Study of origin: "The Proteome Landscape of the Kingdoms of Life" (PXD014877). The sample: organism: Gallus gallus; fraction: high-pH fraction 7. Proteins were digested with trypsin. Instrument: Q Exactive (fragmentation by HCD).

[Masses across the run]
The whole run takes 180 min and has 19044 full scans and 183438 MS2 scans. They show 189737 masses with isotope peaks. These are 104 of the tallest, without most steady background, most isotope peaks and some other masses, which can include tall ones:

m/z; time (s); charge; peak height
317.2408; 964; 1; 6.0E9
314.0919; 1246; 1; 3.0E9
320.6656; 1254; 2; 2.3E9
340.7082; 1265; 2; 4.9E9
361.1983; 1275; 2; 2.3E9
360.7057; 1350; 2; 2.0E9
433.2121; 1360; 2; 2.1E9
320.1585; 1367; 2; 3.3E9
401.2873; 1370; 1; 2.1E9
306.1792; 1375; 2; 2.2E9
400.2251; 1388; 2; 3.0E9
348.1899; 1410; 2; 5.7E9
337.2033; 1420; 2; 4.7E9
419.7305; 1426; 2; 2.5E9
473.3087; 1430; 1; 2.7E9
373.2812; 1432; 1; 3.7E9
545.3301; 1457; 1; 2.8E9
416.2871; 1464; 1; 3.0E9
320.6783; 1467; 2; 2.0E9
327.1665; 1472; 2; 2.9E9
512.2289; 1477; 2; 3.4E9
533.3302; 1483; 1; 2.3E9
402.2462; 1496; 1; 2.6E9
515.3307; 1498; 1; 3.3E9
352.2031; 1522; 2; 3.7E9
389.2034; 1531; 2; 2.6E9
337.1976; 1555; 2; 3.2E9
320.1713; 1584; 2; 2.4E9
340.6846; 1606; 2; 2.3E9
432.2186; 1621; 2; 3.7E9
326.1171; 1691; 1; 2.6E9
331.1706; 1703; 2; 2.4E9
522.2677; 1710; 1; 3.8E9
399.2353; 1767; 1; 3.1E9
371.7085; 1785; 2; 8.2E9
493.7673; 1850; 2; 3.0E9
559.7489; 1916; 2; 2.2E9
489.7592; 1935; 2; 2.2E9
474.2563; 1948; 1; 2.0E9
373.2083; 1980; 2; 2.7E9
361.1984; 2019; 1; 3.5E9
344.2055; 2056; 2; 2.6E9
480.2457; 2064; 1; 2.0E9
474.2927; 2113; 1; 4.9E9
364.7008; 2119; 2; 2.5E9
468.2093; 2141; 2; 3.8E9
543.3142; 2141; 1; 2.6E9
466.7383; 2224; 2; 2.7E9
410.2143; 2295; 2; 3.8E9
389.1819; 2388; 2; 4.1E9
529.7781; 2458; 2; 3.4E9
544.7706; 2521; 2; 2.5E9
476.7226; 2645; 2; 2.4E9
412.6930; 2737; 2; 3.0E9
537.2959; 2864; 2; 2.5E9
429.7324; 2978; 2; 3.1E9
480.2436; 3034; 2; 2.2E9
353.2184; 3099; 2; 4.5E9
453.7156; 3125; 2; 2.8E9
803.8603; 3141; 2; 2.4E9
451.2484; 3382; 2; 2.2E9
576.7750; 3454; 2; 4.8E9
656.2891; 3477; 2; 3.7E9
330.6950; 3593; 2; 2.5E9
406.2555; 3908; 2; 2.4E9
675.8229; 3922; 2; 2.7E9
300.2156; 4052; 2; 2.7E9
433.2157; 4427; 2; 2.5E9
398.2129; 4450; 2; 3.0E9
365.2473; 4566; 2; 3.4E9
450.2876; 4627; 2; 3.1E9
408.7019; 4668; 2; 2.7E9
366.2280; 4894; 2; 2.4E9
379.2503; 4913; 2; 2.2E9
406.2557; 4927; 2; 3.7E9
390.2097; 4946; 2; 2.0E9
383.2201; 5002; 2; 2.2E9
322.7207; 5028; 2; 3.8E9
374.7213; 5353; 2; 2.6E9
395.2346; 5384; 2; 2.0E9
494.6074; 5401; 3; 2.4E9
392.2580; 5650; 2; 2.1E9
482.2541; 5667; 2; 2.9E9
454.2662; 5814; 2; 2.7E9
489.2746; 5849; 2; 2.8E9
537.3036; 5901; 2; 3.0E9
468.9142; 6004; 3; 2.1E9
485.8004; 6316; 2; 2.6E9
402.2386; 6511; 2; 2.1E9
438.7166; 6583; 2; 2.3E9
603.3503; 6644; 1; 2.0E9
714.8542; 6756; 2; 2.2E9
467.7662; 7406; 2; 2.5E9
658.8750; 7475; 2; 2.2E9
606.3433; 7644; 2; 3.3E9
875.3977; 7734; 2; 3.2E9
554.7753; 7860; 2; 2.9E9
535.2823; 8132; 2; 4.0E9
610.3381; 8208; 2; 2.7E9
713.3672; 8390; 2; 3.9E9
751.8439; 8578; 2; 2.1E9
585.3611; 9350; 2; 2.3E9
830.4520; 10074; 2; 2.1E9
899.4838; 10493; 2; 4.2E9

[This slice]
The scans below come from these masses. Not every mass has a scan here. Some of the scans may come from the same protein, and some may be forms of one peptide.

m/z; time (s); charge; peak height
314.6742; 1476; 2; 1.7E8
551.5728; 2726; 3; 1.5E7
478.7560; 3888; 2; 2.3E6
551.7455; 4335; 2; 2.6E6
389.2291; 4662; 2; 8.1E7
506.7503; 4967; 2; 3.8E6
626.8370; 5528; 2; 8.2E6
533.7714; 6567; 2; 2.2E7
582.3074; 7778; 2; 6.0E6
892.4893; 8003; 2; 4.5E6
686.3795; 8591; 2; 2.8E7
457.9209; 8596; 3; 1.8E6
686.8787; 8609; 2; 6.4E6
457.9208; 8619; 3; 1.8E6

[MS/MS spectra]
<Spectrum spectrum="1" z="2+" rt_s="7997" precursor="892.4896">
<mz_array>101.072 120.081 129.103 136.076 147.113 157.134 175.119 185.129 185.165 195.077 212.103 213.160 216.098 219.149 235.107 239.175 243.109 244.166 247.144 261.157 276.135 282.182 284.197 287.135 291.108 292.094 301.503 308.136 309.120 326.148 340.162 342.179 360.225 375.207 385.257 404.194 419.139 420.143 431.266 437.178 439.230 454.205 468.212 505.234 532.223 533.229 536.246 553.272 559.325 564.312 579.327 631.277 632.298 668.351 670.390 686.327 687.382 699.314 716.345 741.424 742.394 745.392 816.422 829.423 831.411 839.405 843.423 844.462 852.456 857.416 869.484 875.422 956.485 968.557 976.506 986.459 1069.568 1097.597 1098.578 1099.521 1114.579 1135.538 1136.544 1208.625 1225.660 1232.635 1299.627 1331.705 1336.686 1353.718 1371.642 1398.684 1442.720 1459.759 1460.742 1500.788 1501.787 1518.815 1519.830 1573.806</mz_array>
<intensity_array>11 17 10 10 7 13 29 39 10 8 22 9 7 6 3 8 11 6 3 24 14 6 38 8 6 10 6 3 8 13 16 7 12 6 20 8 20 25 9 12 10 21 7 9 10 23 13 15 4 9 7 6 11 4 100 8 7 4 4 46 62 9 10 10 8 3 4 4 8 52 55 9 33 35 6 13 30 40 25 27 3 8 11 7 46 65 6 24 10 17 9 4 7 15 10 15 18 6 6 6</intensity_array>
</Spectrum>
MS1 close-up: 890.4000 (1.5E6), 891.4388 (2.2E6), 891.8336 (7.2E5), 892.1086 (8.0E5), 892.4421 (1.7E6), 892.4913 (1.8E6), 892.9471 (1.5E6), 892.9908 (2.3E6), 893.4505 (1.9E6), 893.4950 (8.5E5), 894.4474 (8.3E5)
Candidate peptides:
* ALVFQQEVQAPSTPLR, probability 99%
Protein: Cytosolic 5'-nucleotidase 1A (LOC770392, A0A8V1A2V6)
Peak labels: 101.072 is Q immonium, 120.081 is F immonium, 157.134 is a2, 175.119 is y1, 185.129 is b2, 185.165 is internal-LV-CO, 213.160 is internal-LV, 219.149 is internal-VF-CO, 247.144 is internal-VF, 276.135 is internal-FQ, 284.197 is b3, 385.257 is y3, 404.194 is internal-FQQ, 431.266 is b4, 559.325 is b5, 668.351 is y12-H2O^2, 670.390 is y6, 687.382 is b6, 741.424 is y7, 816.422 is b7, 852.456 is y8-NH3, 869.484 is y8, 968.557 is y9, 1097.597 is y10, 1114.579 is b10, 1208.625 is y11-NH3, 1225.660 is y11, 1336.686 is y12-NH3, 1353.718 is y12, 1500.788 is y13, 1501.787 is y13 iso1

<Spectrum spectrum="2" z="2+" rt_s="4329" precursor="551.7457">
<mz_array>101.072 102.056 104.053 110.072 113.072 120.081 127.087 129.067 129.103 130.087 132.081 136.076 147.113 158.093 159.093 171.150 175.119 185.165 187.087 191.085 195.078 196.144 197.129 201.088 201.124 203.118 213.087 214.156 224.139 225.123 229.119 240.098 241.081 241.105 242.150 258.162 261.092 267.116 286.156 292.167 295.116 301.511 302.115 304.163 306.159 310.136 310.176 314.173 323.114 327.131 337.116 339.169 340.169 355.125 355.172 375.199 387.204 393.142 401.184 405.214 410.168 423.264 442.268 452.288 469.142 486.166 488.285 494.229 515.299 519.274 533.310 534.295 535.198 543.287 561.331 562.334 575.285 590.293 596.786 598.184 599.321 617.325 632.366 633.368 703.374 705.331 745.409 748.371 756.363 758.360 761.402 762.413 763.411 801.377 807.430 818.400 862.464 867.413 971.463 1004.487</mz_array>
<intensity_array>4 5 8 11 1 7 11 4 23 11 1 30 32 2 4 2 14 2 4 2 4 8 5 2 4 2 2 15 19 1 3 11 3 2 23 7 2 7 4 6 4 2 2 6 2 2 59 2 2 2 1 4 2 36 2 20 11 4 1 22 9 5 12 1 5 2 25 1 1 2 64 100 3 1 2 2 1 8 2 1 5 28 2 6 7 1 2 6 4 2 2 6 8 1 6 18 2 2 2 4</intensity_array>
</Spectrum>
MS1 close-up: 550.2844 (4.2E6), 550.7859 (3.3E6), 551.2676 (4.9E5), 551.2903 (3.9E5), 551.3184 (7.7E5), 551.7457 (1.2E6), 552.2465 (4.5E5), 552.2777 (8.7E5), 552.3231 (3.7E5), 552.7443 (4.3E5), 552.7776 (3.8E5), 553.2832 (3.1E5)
Candidate peptides:
* [-17.0265]-QENMELAER, probability 99%
Protein: Taxilin alpha (TXLNA, A0A3Q3B2W9)
Peak labels: 101.072 is Q immonium, 102.056 is E immonium, 104.053 is M immonium, 158.093 is y1-NH3, 175.119 is y1, 213.087 is a2, 241.081 is b2, 286.156 is y2-H2O, 304.163 is y2, 327.131 is a3, 337.116 is b3-H2O, 355.125 is b3, 375.199 is y3, 469.142 is b4-NH3, 486.166 is b4, 488.285 is y4, 598.184 is b5-NH3, 599.321 is y5-H2O, 617.325 is y5, 748.371 is y6
Probably co-isolated: VWDLGNSNAK (2+), giving 147.113 is y1, 401.184 is b3, 590.293 is y6, 703.374 is y7, 818.400 is y8, 1004.487 is y9

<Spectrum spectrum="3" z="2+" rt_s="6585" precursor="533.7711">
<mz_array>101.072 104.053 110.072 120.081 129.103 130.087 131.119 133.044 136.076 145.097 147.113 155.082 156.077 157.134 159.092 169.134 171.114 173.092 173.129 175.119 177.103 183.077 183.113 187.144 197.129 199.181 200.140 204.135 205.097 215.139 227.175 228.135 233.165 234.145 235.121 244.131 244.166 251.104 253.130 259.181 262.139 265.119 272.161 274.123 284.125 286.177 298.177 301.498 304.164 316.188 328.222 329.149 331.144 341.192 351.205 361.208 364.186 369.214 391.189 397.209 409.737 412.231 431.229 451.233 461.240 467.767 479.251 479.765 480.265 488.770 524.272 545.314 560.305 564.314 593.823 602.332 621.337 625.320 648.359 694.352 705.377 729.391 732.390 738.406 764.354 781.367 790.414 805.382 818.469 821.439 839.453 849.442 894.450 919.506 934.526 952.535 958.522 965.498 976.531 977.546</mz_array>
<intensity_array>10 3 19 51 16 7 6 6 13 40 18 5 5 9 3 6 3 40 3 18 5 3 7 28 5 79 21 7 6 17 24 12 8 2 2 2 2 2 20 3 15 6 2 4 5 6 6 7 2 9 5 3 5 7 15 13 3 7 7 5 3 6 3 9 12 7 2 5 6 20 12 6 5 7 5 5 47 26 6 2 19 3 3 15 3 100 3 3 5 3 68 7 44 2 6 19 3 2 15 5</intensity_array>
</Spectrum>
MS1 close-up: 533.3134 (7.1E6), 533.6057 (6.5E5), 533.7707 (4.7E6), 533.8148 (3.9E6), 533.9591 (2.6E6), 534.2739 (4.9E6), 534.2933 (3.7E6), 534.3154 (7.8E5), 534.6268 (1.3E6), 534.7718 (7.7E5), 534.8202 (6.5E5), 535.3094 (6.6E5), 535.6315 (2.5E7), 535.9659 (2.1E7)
Candidate peptides:
* TAIC[+57.0215]GLFER, probability 99%
Protein: Zinc finger (CCCH type), RNA-binding motif and serine/arginine rich 2 (ZRSR2, V9GWB4)
Peak labels: 120.081 is F immonium, 133.044 is C(cam) immonium, 145.097 is a2, 155.082 is b2-H2O, 173.092 is b2, 175.119 is y1, 286.177 is b3, 304.164 is y2, 331.144 is internal-IC[+57.0215]G, 391.189 is y6^2, 451.233 is y3, 564.314 is y4, 621.337 is y5, 781.367 is y6, 894.450 is y7, 965.498 is y8

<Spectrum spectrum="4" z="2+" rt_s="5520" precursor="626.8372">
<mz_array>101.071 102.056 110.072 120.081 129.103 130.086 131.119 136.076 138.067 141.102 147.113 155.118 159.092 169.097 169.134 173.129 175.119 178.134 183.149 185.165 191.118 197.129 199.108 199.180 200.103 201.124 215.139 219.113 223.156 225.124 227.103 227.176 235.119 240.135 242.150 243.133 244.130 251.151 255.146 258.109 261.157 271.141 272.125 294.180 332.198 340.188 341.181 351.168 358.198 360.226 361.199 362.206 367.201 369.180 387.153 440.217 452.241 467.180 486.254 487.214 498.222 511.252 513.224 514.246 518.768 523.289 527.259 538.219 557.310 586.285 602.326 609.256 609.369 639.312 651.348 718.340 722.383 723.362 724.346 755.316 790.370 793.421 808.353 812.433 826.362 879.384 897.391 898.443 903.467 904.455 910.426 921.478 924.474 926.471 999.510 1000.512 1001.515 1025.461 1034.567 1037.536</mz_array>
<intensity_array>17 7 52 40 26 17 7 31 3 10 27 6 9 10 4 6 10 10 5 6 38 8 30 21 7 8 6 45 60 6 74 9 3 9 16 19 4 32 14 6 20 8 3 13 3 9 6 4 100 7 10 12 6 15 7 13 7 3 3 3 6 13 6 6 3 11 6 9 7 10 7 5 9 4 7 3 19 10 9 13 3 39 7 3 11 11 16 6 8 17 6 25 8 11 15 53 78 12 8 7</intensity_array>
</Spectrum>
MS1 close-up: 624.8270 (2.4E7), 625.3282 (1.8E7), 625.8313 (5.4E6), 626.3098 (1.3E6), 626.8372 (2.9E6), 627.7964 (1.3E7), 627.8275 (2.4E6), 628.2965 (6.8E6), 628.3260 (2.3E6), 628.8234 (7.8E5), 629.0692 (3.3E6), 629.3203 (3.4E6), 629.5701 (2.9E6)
Candidate peptides:
* AFIQAAQYVNK, probability 99%
Protein: Cytosolic 5'-nucleotidase 1A (LOC770392, A0A8V1A2V6)
Peak labels: 101.071 is Q immonium, 120.081 is F immonium, 129.103 is y1-H2O, 130.086 is y1-NH3, 136.076 is Y immonium, 147.113 is y1, 191.118 is a2, 219.113 is b2, 244.130 is y2-NH3, 261.157 is y2, 271.141 is internal-QAA, 332.198 is b3, 360.226 is y3, 523.289 is y4, 602.326 is b6, 651.348 is y5, 722.383 is y6, 793.421 is y7, 904.455 is y8-NH3, 921.478 is y8, 1034.567 is y9

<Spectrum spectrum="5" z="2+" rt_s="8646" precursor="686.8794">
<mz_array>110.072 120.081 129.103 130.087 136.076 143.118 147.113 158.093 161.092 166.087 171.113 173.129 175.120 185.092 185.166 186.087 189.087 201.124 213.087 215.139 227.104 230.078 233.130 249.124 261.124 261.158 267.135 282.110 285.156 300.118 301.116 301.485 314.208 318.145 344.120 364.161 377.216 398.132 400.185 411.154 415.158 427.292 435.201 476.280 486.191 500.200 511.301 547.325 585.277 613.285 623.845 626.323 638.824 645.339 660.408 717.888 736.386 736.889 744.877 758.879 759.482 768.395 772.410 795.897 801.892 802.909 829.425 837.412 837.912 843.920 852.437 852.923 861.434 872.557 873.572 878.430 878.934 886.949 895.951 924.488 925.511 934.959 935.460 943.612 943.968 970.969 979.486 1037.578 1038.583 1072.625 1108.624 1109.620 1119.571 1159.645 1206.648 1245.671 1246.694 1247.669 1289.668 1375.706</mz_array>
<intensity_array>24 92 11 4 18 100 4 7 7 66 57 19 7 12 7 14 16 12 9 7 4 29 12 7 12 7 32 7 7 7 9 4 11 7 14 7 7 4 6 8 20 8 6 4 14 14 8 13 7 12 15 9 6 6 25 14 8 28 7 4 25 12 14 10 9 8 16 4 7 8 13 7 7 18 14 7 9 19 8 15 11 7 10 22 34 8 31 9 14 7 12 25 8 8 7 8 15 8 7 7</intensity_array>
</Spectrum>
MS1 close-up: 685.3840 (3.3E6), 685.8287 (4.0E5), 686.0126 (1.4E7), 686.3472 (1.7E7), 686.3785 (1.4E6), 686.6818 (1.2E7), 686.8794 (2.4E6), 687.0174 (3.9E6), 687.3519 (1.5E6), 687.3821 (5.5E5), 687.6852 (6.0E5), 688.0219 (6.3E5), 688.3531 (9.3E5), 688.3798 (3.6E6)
Candidate peptides:
* DPSEALVIAVTTR with an M+1 precursor, probability 90%
Protein: Cytosolic 5'-nucleotidase 1A (LOC770392, A0A8V1A2V6)
Peak labels: 158.093 is y1-NH3, 175.120 is y1, 185.092 is a2, 213.087 is b2, 282.110 is b3-H2O, 300.118 is b3, 377.216 is y3, 411.154 is b4-H2O, 476.280 is y4, 500.200 is b5, 547.325 is y5, 613.285 is b6, 660.408 is y6, 759.482 is y7, 872.557 is y8, 943.612 is y9, 1072.625 is y10, 1159.645 is y11

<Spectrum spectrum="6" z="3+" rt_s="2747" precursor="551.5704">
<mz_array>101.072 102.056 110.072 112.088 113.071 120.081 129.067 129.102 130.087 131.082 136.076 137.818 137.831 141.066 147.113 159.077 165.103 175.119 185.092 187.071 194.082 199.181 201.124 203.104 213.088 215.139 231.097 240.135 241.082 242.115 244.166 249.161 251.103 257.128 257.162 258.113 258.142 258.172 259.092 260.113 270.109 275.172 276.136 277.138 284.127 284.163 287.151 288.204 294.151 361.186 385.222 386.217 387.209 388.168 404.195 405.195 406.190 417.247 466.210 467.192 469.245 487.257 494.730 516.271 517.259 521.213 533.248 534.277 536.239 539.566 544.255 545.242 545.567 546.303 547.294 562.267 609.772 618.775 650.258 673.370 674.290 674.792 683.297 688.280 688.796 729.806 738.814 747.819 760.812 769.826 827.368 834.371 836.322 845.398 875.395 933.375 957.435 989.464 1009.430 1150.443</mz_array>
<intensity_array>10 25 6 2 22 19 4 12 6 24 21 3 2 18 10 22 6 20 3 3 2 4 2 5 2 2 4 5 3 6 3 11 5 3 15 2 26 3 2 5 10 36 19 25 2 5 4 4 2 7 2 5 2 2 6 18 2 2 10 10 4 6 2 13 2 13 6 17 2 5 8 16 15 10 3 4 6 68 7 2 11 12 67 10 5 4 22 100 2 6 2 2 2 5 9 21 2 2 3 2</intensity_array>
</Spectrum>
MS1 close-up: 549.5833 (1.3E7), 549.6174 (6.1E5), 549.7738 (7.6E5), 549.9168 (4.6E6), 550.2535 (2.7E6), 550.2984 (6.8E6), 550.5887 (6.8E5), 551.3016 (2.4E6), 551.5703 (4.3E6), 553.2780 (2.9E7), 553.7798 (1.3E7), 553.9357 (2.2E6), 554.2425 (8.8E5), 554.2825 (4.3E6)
Candidate peptides:
* GTEEFRPGEEC[+57.0215]GER, probability 99%
Protein: Taxilin alpha (TXLNA, A0A3Q3B2W9)
Peak labels: 102.056 is E immonium, 112.088 is R-NH3 immonium, 120.081 is F immonium, 131.082 is a2, 141.066 is b2-H2O, 159.077 is b2, 175.119 is y1, 187.071 is internal-GE, 203.104 is internal-TE-CO, 213.088 is internal-TE-H2O, 231.097 is internal-TE, 241.082 is internal-EE-H2O, 259.092 is internal-EE, 270.109 is b3-H2O, 284.127 is internal-PGE, 361.186 is y3, 467.192 is y8^2, 521.213 is y4, 536.239 is y9-H2O^2, 545.242 is y9^2, 545.567 is parent-H2O^3, 562.267 is internal-EEFR, 609.772 is y10-H2O^2, 618.775 is y10^2, 650.258 is y5, 674.290 is y11-H2O^2, 674.792 is y11-H2O^2 iso1, 683.297 is y11^2, 738.814 is y12-H2O^2, 747.819 is y12^2, 836.322 is y7, 933.375 is y8

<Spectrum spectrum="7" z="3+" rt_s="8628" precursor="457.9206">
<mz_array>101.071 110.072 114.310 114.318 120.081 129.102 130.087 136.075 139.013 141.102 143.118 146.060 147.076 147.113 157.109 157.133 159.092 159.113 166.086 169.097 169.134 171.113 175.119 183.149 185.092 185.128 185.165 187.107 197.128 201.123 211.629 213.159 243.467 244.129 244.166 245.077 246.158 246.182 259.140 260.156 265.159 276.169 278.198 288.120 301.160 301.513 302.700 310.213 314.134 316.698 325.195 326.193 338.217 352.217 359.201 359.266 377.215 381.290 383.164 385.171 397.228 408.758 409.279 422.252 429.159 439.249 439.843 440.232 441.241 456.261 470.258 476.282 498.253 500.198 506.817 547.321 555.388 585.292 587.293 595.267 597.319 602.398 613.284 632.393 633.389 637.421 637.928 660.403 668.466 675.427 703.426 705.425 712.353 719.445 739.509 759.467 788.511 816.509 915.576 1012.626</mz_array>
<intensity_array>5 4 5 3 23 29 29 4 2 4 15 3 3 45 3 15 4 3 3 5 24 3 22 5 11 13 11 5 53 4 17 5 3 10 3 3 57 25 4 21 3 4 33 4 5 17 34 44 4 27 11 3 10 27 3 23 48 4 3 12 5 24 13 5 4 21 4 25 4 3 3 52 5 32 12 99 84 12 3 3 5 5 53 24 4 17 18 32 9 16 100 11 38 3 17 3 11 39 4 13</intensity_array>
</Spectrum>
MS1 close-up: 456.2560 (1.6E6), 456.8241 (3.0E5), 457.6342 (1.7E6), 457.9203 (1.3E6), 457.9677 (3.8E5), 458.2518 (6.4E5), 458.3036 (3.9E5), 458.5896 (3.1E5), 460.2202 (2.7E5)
Candidate peptides:
* DPSEALVIAVTTR, probability 99%
Protein: Cytosolic 5'-nucleotidase 1A (LOC770392, A0A8V1A2V6)
Peak labels: 157.109 is y1-H2O, 175.119 is y1, 185.092 is a2, 259.140 is y2-NH3, 265.159 is y5-H2O^2, 276.169 is y2, 288.120 is internal-SEA, 314.134 is internal-PSE, 359.201 is y3-H2O, 377.215 is y3, 385.171 is internal-PSEA, 429.159 is b4, 476.282 is y4, 498.253 is internal-PSEAL, 500.198 is b5, 547.321 is y5, 585.292 is a6, 595.267 is b6-H2O, 613.284 is b6, 660.403 is y6, 712.353 is b7, 759.467 is y7

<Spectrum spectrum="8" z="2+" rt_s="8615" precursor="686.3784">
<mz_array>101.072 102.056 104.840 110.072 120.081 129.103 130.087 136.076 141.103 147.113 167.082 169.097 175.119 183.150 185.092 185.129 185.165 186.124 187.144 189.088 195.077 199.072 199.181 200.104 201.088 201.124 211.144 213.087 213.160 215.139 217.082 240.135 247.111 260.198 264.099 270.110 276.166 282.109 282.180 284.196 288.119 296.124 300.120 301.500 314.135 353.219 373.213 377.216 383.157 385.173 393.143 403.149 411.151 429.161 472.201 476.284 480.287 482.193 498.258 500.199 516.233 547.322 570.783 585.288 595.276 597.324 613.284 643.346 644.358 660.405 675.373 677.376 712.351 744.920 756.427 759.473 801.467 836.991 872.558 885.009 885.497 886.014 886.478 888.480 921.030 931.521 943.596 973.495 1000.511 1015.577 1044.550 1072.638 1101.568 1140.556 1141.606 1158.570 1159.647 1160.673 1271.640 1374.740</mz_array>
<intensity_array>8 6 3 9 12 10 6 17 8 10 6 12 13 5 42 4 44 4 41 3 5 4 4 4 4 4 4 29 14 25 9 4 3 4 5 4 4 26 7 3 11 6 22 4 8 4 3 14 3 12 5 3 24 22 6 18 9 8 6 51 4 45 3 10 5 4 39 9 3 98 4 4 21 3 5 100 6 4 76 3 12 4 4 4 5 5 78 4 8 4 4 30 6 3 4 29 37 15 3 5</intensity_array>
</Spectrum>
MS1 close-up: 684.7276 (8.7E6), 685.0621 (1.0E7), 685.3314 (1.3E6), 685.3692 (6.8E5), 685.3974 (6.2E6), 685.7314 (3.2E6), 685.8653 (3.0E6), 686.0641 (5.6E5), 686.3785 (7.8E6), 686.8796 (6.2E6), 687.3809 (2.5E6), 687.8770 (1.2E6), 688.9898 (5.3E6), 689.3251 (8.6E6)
Same neutral mass as scan 7, in a different charge state and at about the same time. Shared peaks include scan 7's b7, y1, y2, y3, y4, y5, y6 and y7.
Candidate peptides:
* DPSEALVIAVTTR, probability 99%
Protein: Cytosolic 5'-nucleotidase 1A (LOC770392, A0A8V1A2V6)
Peak labels: 102.056 is E immonium, 175.119 is y1, 185.092 is a2, 185.129 is internal-AL, 185.165 is internal-LV-CO, 189.088 is internal-SE-CO, 195.077 is b2-H2O, 199.072 is internal-SE-H2O, 201.088 is internal-EA, 201.124 is internal-VT, 213.087 is b2, 213.160 is internal-LV, 217.082 is internal-SE, 270.110 is internal-SEA-H2O, 276.166 is y2, 282.109 is b3-H2O, 284.196 is internal-ALV, 288.119 is internal-SEA, 296.124 is internal-PSE-H2O, 300.120 is b3, 314.135 is internal-PSE, 377.216 is y3, 385.173 is internal-PSEA, 411.151 is b4-H2O, 429.161 is b4, 472.201 is a5, 476.284 is y4, 482.193 is b5-H2O, 498.258 is internal-PSEAL, 500.199 is b5, 547.322 is y5, 585.288 is a6, 595.276 is b6-H2O, 597.324 is internal-PSEALV, 613.284 is b6, 660.405 is y6, 677.376 is parent-H2O^2, 712.351 is b7, 759.473 is y7, 872.558 is y8, 943.596 is y9, 1072.638 is y10

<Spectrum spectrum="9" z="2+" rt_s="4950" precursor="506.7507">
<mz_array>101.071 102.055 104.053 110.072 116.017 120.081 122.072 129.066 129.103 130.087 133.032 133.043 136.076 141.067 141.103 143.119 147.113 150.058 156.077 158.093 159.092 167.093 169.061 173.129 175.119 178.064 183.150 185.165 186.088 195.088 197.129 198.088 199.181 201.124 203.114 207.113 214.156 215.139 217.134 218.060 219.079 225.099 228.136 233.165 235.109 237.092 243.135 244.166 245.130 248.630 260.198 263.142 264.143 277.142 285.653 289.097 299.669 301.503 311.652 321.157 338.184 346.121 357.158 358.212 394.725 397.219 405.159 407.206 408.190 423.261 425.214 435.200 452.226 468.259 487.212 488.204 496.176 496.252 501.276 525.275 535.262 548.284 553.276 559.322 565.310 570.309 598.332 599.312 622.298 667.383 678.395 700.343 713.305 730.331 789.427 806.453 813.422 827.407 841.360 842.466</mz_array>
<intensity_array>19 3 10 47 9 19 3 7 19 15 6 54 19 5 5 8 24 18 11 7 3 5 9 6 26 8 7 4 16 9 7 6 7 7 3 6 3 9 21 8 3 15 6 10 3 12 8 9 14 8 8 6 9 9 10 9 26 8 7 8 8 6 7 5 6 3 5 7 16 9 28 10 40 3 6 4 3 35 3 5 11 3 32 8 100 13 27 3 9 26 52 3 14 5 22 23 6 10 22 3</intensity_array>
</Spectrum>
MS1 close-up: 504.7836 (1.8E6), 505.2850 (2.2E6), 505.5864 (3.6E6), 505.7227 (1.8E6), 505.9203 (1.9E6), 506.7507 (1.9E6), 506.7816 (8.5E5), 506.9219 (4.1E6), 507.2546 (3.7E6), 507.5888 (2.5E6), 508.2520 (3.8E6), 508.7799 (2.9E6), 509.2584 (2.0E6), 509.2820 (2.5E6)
Candidate peptides:
* ANC[+57.0215]PFYIK, probability 60%
Protein: Zinc finger (CCCH type), RNA-binding motif and serine/arginine rich 2 (ZRSR2, V9GWB4), if the peptide is right
Peak labels: 120.081 is F immonium, 129.103 is y1-H2O, 130.087 is y1-NH3, 133.043 is C(cam) immonium, 136.076 is Y immonium, 147.113 is y1, 158.093 is a2, 169.061 is b2-NH3, 186.088 is b2, 260.198 is y2, 346.121 is b3, 423.261 is y3, 667.383 is y5, 827.407 is y6
Probably co-isolated: HSSLAGC[+57.0215]QIINYR (3+), giving 175.119 is y1, 225.099 is b2, 338.184 is y2, 425.214 is b4, 452.226 is y3, 496.252 is b5, 553.276 is b6, 565.310 is y4, 678.395 is y5, 713.305 is b7, 806.453 is y6, 841.360 is b8

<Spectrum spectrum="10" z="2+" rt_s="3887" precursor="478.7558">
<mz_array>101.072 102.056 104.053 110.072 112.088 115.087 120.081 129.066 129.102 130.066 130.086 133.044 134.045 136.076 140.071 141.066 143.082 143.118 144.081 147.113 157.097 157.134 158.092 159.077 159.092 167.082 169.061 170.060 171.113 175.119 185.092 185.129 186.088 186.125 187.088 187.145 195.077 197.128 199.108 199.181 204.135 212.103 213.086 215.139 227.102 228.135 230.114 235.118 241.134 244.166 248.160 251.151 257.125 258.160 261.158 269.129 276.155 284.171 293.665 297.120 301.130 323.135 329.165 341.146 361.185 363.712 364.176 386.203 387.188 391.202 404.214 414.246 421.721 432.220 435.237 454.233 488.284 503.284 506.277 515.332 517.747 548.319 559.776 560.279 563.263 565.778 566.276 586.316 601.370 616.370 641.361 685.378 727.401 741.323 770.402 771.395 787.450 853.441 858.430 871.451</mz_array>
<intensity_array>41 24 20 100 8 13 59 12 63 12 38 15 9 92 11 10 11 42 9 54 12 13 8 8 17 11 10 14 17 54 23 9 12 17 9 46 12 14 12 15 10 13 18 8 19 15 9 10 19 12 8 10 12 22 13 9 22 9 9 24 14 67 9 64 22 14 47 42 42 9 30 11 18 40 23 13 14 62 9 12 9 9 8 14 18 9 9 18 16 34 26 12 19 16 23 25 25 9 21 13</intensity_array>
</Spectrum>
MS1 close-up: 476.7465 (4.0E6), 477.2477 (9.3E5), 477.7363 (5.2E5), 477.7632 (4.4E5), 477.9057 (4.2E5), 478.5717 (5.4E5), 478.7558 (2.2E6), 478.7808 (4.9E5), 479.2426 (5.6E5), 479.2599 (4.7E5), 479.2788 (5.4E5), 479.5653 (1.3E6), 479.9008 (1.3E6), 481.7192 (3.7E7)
Candidate peptides:
* [-17.0265]-QTQLVQEK, probability 90%
Protein: Taxilin alpha (TXLNA, A0A3Q3B2W9)
Peak labels: 101.072 is Q immonium, 102.056 is E immonium, 129.102 is y1-H2O, 130.086 is y1-NH3, 147.113 is y1, 185.092 is a2, 195.077 is b2-H2O, 213.086 is b2, 276.155 is y2, 323.135 is b3-H2O, 341.146 is b3, 363.712 is y6-H2O^2, 386.203 is y3-H2O, 387.188 is y3-NH3, 404.214 is y3, 454.233 is b4, 503.284 is y4, 616.370 is y5, 727.401 is y6-NH3

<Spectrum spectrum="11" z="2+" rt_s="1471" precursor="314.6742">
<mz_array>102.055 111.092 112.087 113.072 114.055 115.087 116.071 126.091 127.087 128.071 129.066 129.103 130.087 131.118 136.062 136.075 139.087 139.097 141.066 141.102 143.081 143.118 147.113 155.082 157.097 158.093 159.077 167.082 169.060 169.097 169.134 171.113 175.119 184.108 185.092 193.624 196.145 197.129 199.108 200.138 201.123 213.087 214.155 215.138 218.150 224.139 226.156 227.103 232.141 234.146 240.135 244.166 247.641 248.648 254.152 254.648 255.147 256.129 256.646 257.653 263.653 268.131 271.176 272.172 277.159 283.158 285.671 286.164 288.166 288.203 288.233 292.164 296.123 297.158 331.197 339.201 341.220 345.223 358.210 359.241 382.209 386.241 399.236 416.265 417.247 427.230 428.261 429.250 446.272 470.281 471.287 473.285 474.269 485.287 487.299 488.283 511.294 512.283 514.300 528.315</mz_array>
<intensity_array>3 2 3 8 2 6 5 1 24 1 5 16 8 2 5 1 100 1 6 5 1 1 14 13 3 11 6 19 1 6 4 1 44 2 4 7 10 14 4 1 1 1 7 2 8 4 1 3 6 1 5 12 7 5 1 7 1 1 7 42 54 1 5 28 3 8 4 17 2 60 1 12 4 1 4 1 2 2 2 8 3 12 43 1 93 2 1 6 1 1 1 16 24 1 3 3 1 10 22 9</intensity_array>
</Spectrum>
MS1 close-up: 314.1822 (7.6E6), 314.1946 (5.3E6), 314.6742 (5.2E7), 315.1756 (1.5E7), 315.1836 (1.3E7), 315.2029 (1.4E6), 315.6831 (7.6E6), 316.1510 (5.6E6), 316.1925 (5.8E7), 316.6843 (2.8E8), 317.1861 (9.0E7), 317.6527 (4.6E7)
Candidate peptides:
* GPGAQAK, probability 25%
* GGQPAAK, probability 25%
Protein: Peter pan homolog (Drosophila) (PPAN, A0A3Q1N1L0, Bos taurus), if the peptide is right
Peak labels, taking the likeliest candidate: 127.087 is a2, 129.103 is y1-H2O, 130.087 is y1-NH3, 147.113 is y1, 155.082 is b2, 184.108 is a3, 200.138 is y2-H2O, 201.123 is y2-NH3, 218.150 is y2, 286.164 is y6^2, 399.236 is y4-H2O, 417.247 is y4, 474.269 is y5

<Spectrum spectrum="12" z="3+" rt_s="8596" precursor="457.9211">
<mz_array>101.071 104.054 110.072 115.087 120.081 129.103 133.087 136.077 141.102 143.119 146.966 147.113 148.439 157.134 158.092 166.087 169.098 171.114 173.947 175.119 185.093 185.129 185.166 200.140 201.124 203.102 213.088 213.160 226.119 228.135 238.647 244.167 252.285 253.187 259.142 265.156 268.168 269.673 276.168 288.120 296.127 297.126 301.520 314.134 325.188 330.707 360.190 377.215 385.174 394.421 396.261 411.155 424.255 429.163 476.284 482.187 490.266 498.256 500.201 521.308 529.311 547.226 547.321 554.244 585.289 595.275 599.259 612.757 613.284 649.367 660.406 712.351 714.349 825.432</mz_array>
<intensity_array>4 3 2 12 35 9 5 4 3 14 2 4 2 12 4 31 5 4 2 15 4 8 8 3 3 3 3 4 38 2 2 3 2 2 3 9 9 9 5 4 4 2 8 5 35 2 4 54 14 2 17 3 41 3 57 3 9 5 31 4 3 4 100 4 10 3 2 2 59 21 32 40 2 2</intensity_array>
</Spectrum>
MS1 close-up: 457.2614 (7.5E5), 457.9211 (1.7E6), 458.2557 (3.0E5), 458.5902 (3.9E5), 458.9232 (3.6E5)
The same neutral mass as scan 8, at another charge and at about the same time. Recurring here: that scan's b6, b7, y1, y2, y3, y4, y5 and y6.
Candidate peptides:
* DPSEALVIAVTTR, probability 99%
Protein: Cytosolic 5'-nucleotidase 1A (LOC770392, A0A8V1A2V6)
Peak labels: 143.119 is internal-AV-CO, 157.134 is internal-AL-CO, 158.092 is y1-NH3, 171.114 is internal-AV, 175.119 is y1, 185.093 is a2, 185.129 is internal-AL, 185.166 is internal-LV-CO, 201.124 is internal-VT, 203.102 is internal-TT, 213.088 is b2, 213.160 is internal-LV, 238.647 is y4^2, 259.142 is y2-NH3, 265.156 is y5-H2O^2, 276.168 is y2, 288.120 is internal-SEA, 296.127 is internal-PSE-H2O, 314.134 is internal-PSE, 330.707 is y6^2, 360.190 is y3-NH3, 377.215 is y3, 385.174 is internal-PSEA, 411.155 is b4-H2O, 429.163 is b4, 476.284 is y4, 482.187 is b5-H2O, 498.256 is internal-PSEAL, 500.201 is b5, 529.311 is y5-H2O, 547.321 is y5, 585.289 is a6, 595.275 is b6-H2O, 613.284 is b6, 660.406 is y6, 712.351 is b7, 825.432 is b8

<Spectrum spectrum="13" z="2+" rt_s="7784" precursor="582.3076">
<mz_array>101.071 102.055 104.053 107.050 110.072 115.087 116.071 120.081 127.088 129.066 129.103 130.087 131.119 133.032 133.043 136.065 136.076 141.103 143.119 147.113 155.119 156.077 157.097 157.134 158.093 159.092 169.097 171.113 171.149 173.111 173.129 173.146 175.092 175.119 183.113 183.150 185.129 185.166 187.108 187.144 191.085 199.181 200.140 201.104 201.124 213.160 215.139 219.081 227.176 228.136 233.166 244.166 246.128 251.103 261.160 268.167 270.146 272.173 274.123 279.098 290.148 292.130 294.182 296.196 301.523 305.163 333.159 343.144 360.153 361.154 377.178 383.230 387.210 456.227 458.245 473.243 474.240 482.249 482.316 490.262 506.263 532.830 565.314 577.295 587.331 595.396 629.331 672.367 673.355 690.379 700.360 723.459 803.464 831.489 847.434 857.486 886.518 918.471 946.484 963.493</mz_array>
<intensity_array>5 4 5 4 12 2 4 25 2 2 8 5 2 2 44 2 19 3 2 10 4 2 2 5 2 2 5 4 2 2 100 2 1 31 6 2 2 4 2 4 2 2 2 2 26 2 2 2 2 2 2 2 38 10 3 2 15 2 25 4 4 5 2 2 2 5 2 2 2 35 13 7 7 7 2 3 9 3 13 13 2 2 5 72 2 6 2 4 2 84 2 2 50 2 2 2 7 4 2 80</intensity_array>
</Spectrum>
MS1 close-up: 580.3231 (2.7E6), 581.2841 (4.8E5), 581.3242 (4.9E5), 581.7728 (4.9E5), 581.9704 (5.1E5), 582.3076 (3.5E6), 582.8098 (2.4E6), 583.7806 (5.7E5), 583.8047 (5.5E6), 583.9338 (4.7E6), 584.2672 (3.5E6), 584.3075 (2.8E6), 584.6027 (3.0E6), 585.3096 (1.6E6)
Candidate peptides:
* SIC[+57.0215]LLSLSDR, probability 99%
Protein: Mitochondrial chaperone BCS1 (BCS1L, A0A8V0ZKX8)
Peak labels: 133.043 is C(cam) immonium, 158.093 is y1-NH3, 173.129 is a2, 175.119 is y1, 183.113 is b2-H2O, 199.181 is internal-LL-CO, 201.124 is b2, 227.176 is internal-LL, 246.128 is internal-IC[+57.0215]-CO, 274.123 is internal-IC[+57.0215], 290.148 is y2, 333.159 is a3, 343.144 is b3-H2O, 360.153 is y3-NH3, 361.154 is b3, 377.178 is y3, 387.210 is internal-IC[+57.0215]L, 456.227 is b4-H2O, 474.240 is b4, 482.249 is y8^2, 490.262 is y4, 577.295 is y5, 672.367 is y6-H2O, 673.355 is y6-NH3, 690.379 is y6, 803.464 is y7, 963.493 is y8

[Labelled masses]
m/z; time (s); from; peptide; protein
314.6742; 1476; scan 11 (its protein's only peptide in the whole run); GPGAQAK (only a guess); PPAN, if the peptide is right (rests on one peptide)
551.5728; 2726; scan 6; GTEEFRPGEEC[+57.0215]GER; TXLNA
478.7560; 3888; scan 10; [-17.0265]-QTQLVQEK; TXLNA
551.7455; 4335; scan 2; [-17.0265]-QENMELAER; TXLNA
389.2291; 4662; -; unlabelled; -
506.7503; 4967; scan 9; ANC[+57.0215]PFYIK (uncertain); ZRSR2, if the peptide is right
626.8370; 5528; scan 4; AFIQAAQYVNK; Cytosolic 5'-nucleotidase 1A (A0A8V1A2V6)
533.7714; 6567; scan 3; TAIC[+57.0215]GLFER; ZRSR2
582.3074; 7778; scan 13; SIC[+57.0215]LLSLSDR; BCS1L
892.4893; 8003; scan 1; ALVFQQEVQAPSTPLR; Cytosolic 5'-nucleotidase 1A (A0A8V1A2V6)
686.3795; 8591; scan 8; DPSEALVIAVTTR; Cytosolic 5'-nucleotidase 1A (A0A8V1A2V6)
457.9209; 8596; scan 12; DPSEALVIAVTTR; Cytosolic 5'-nucleotidase 1A (A0A8V1A2V6)
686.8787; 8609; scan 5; DPSEALVIAVTTR with an M+1 precursor; Cytosolic 5'-nucleotidase 1A (A0A8V1A2V6)
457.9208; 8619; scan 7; DPSEALVIAVTTR; Cytosolic 5'-nucleotidase 1A (A0A8V1A2V6)

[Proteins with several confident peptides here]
- Scans 1, 4, 5, 7, 8 and 12: 3 peptides of Cytosolic 5'-nucleotidase 1A (LOC770392, A0A8V1A2V6). These scans cover residues 17-29, 68-78 and 160-175 of its 315 residues.
- Scans 2, 6 and 10: 3 peptides of Taxilin alpha (TXLNA, A0A3Q3B2W9). These scans cover residues 122-135, 198-205 and 281-289 of its 546 residues.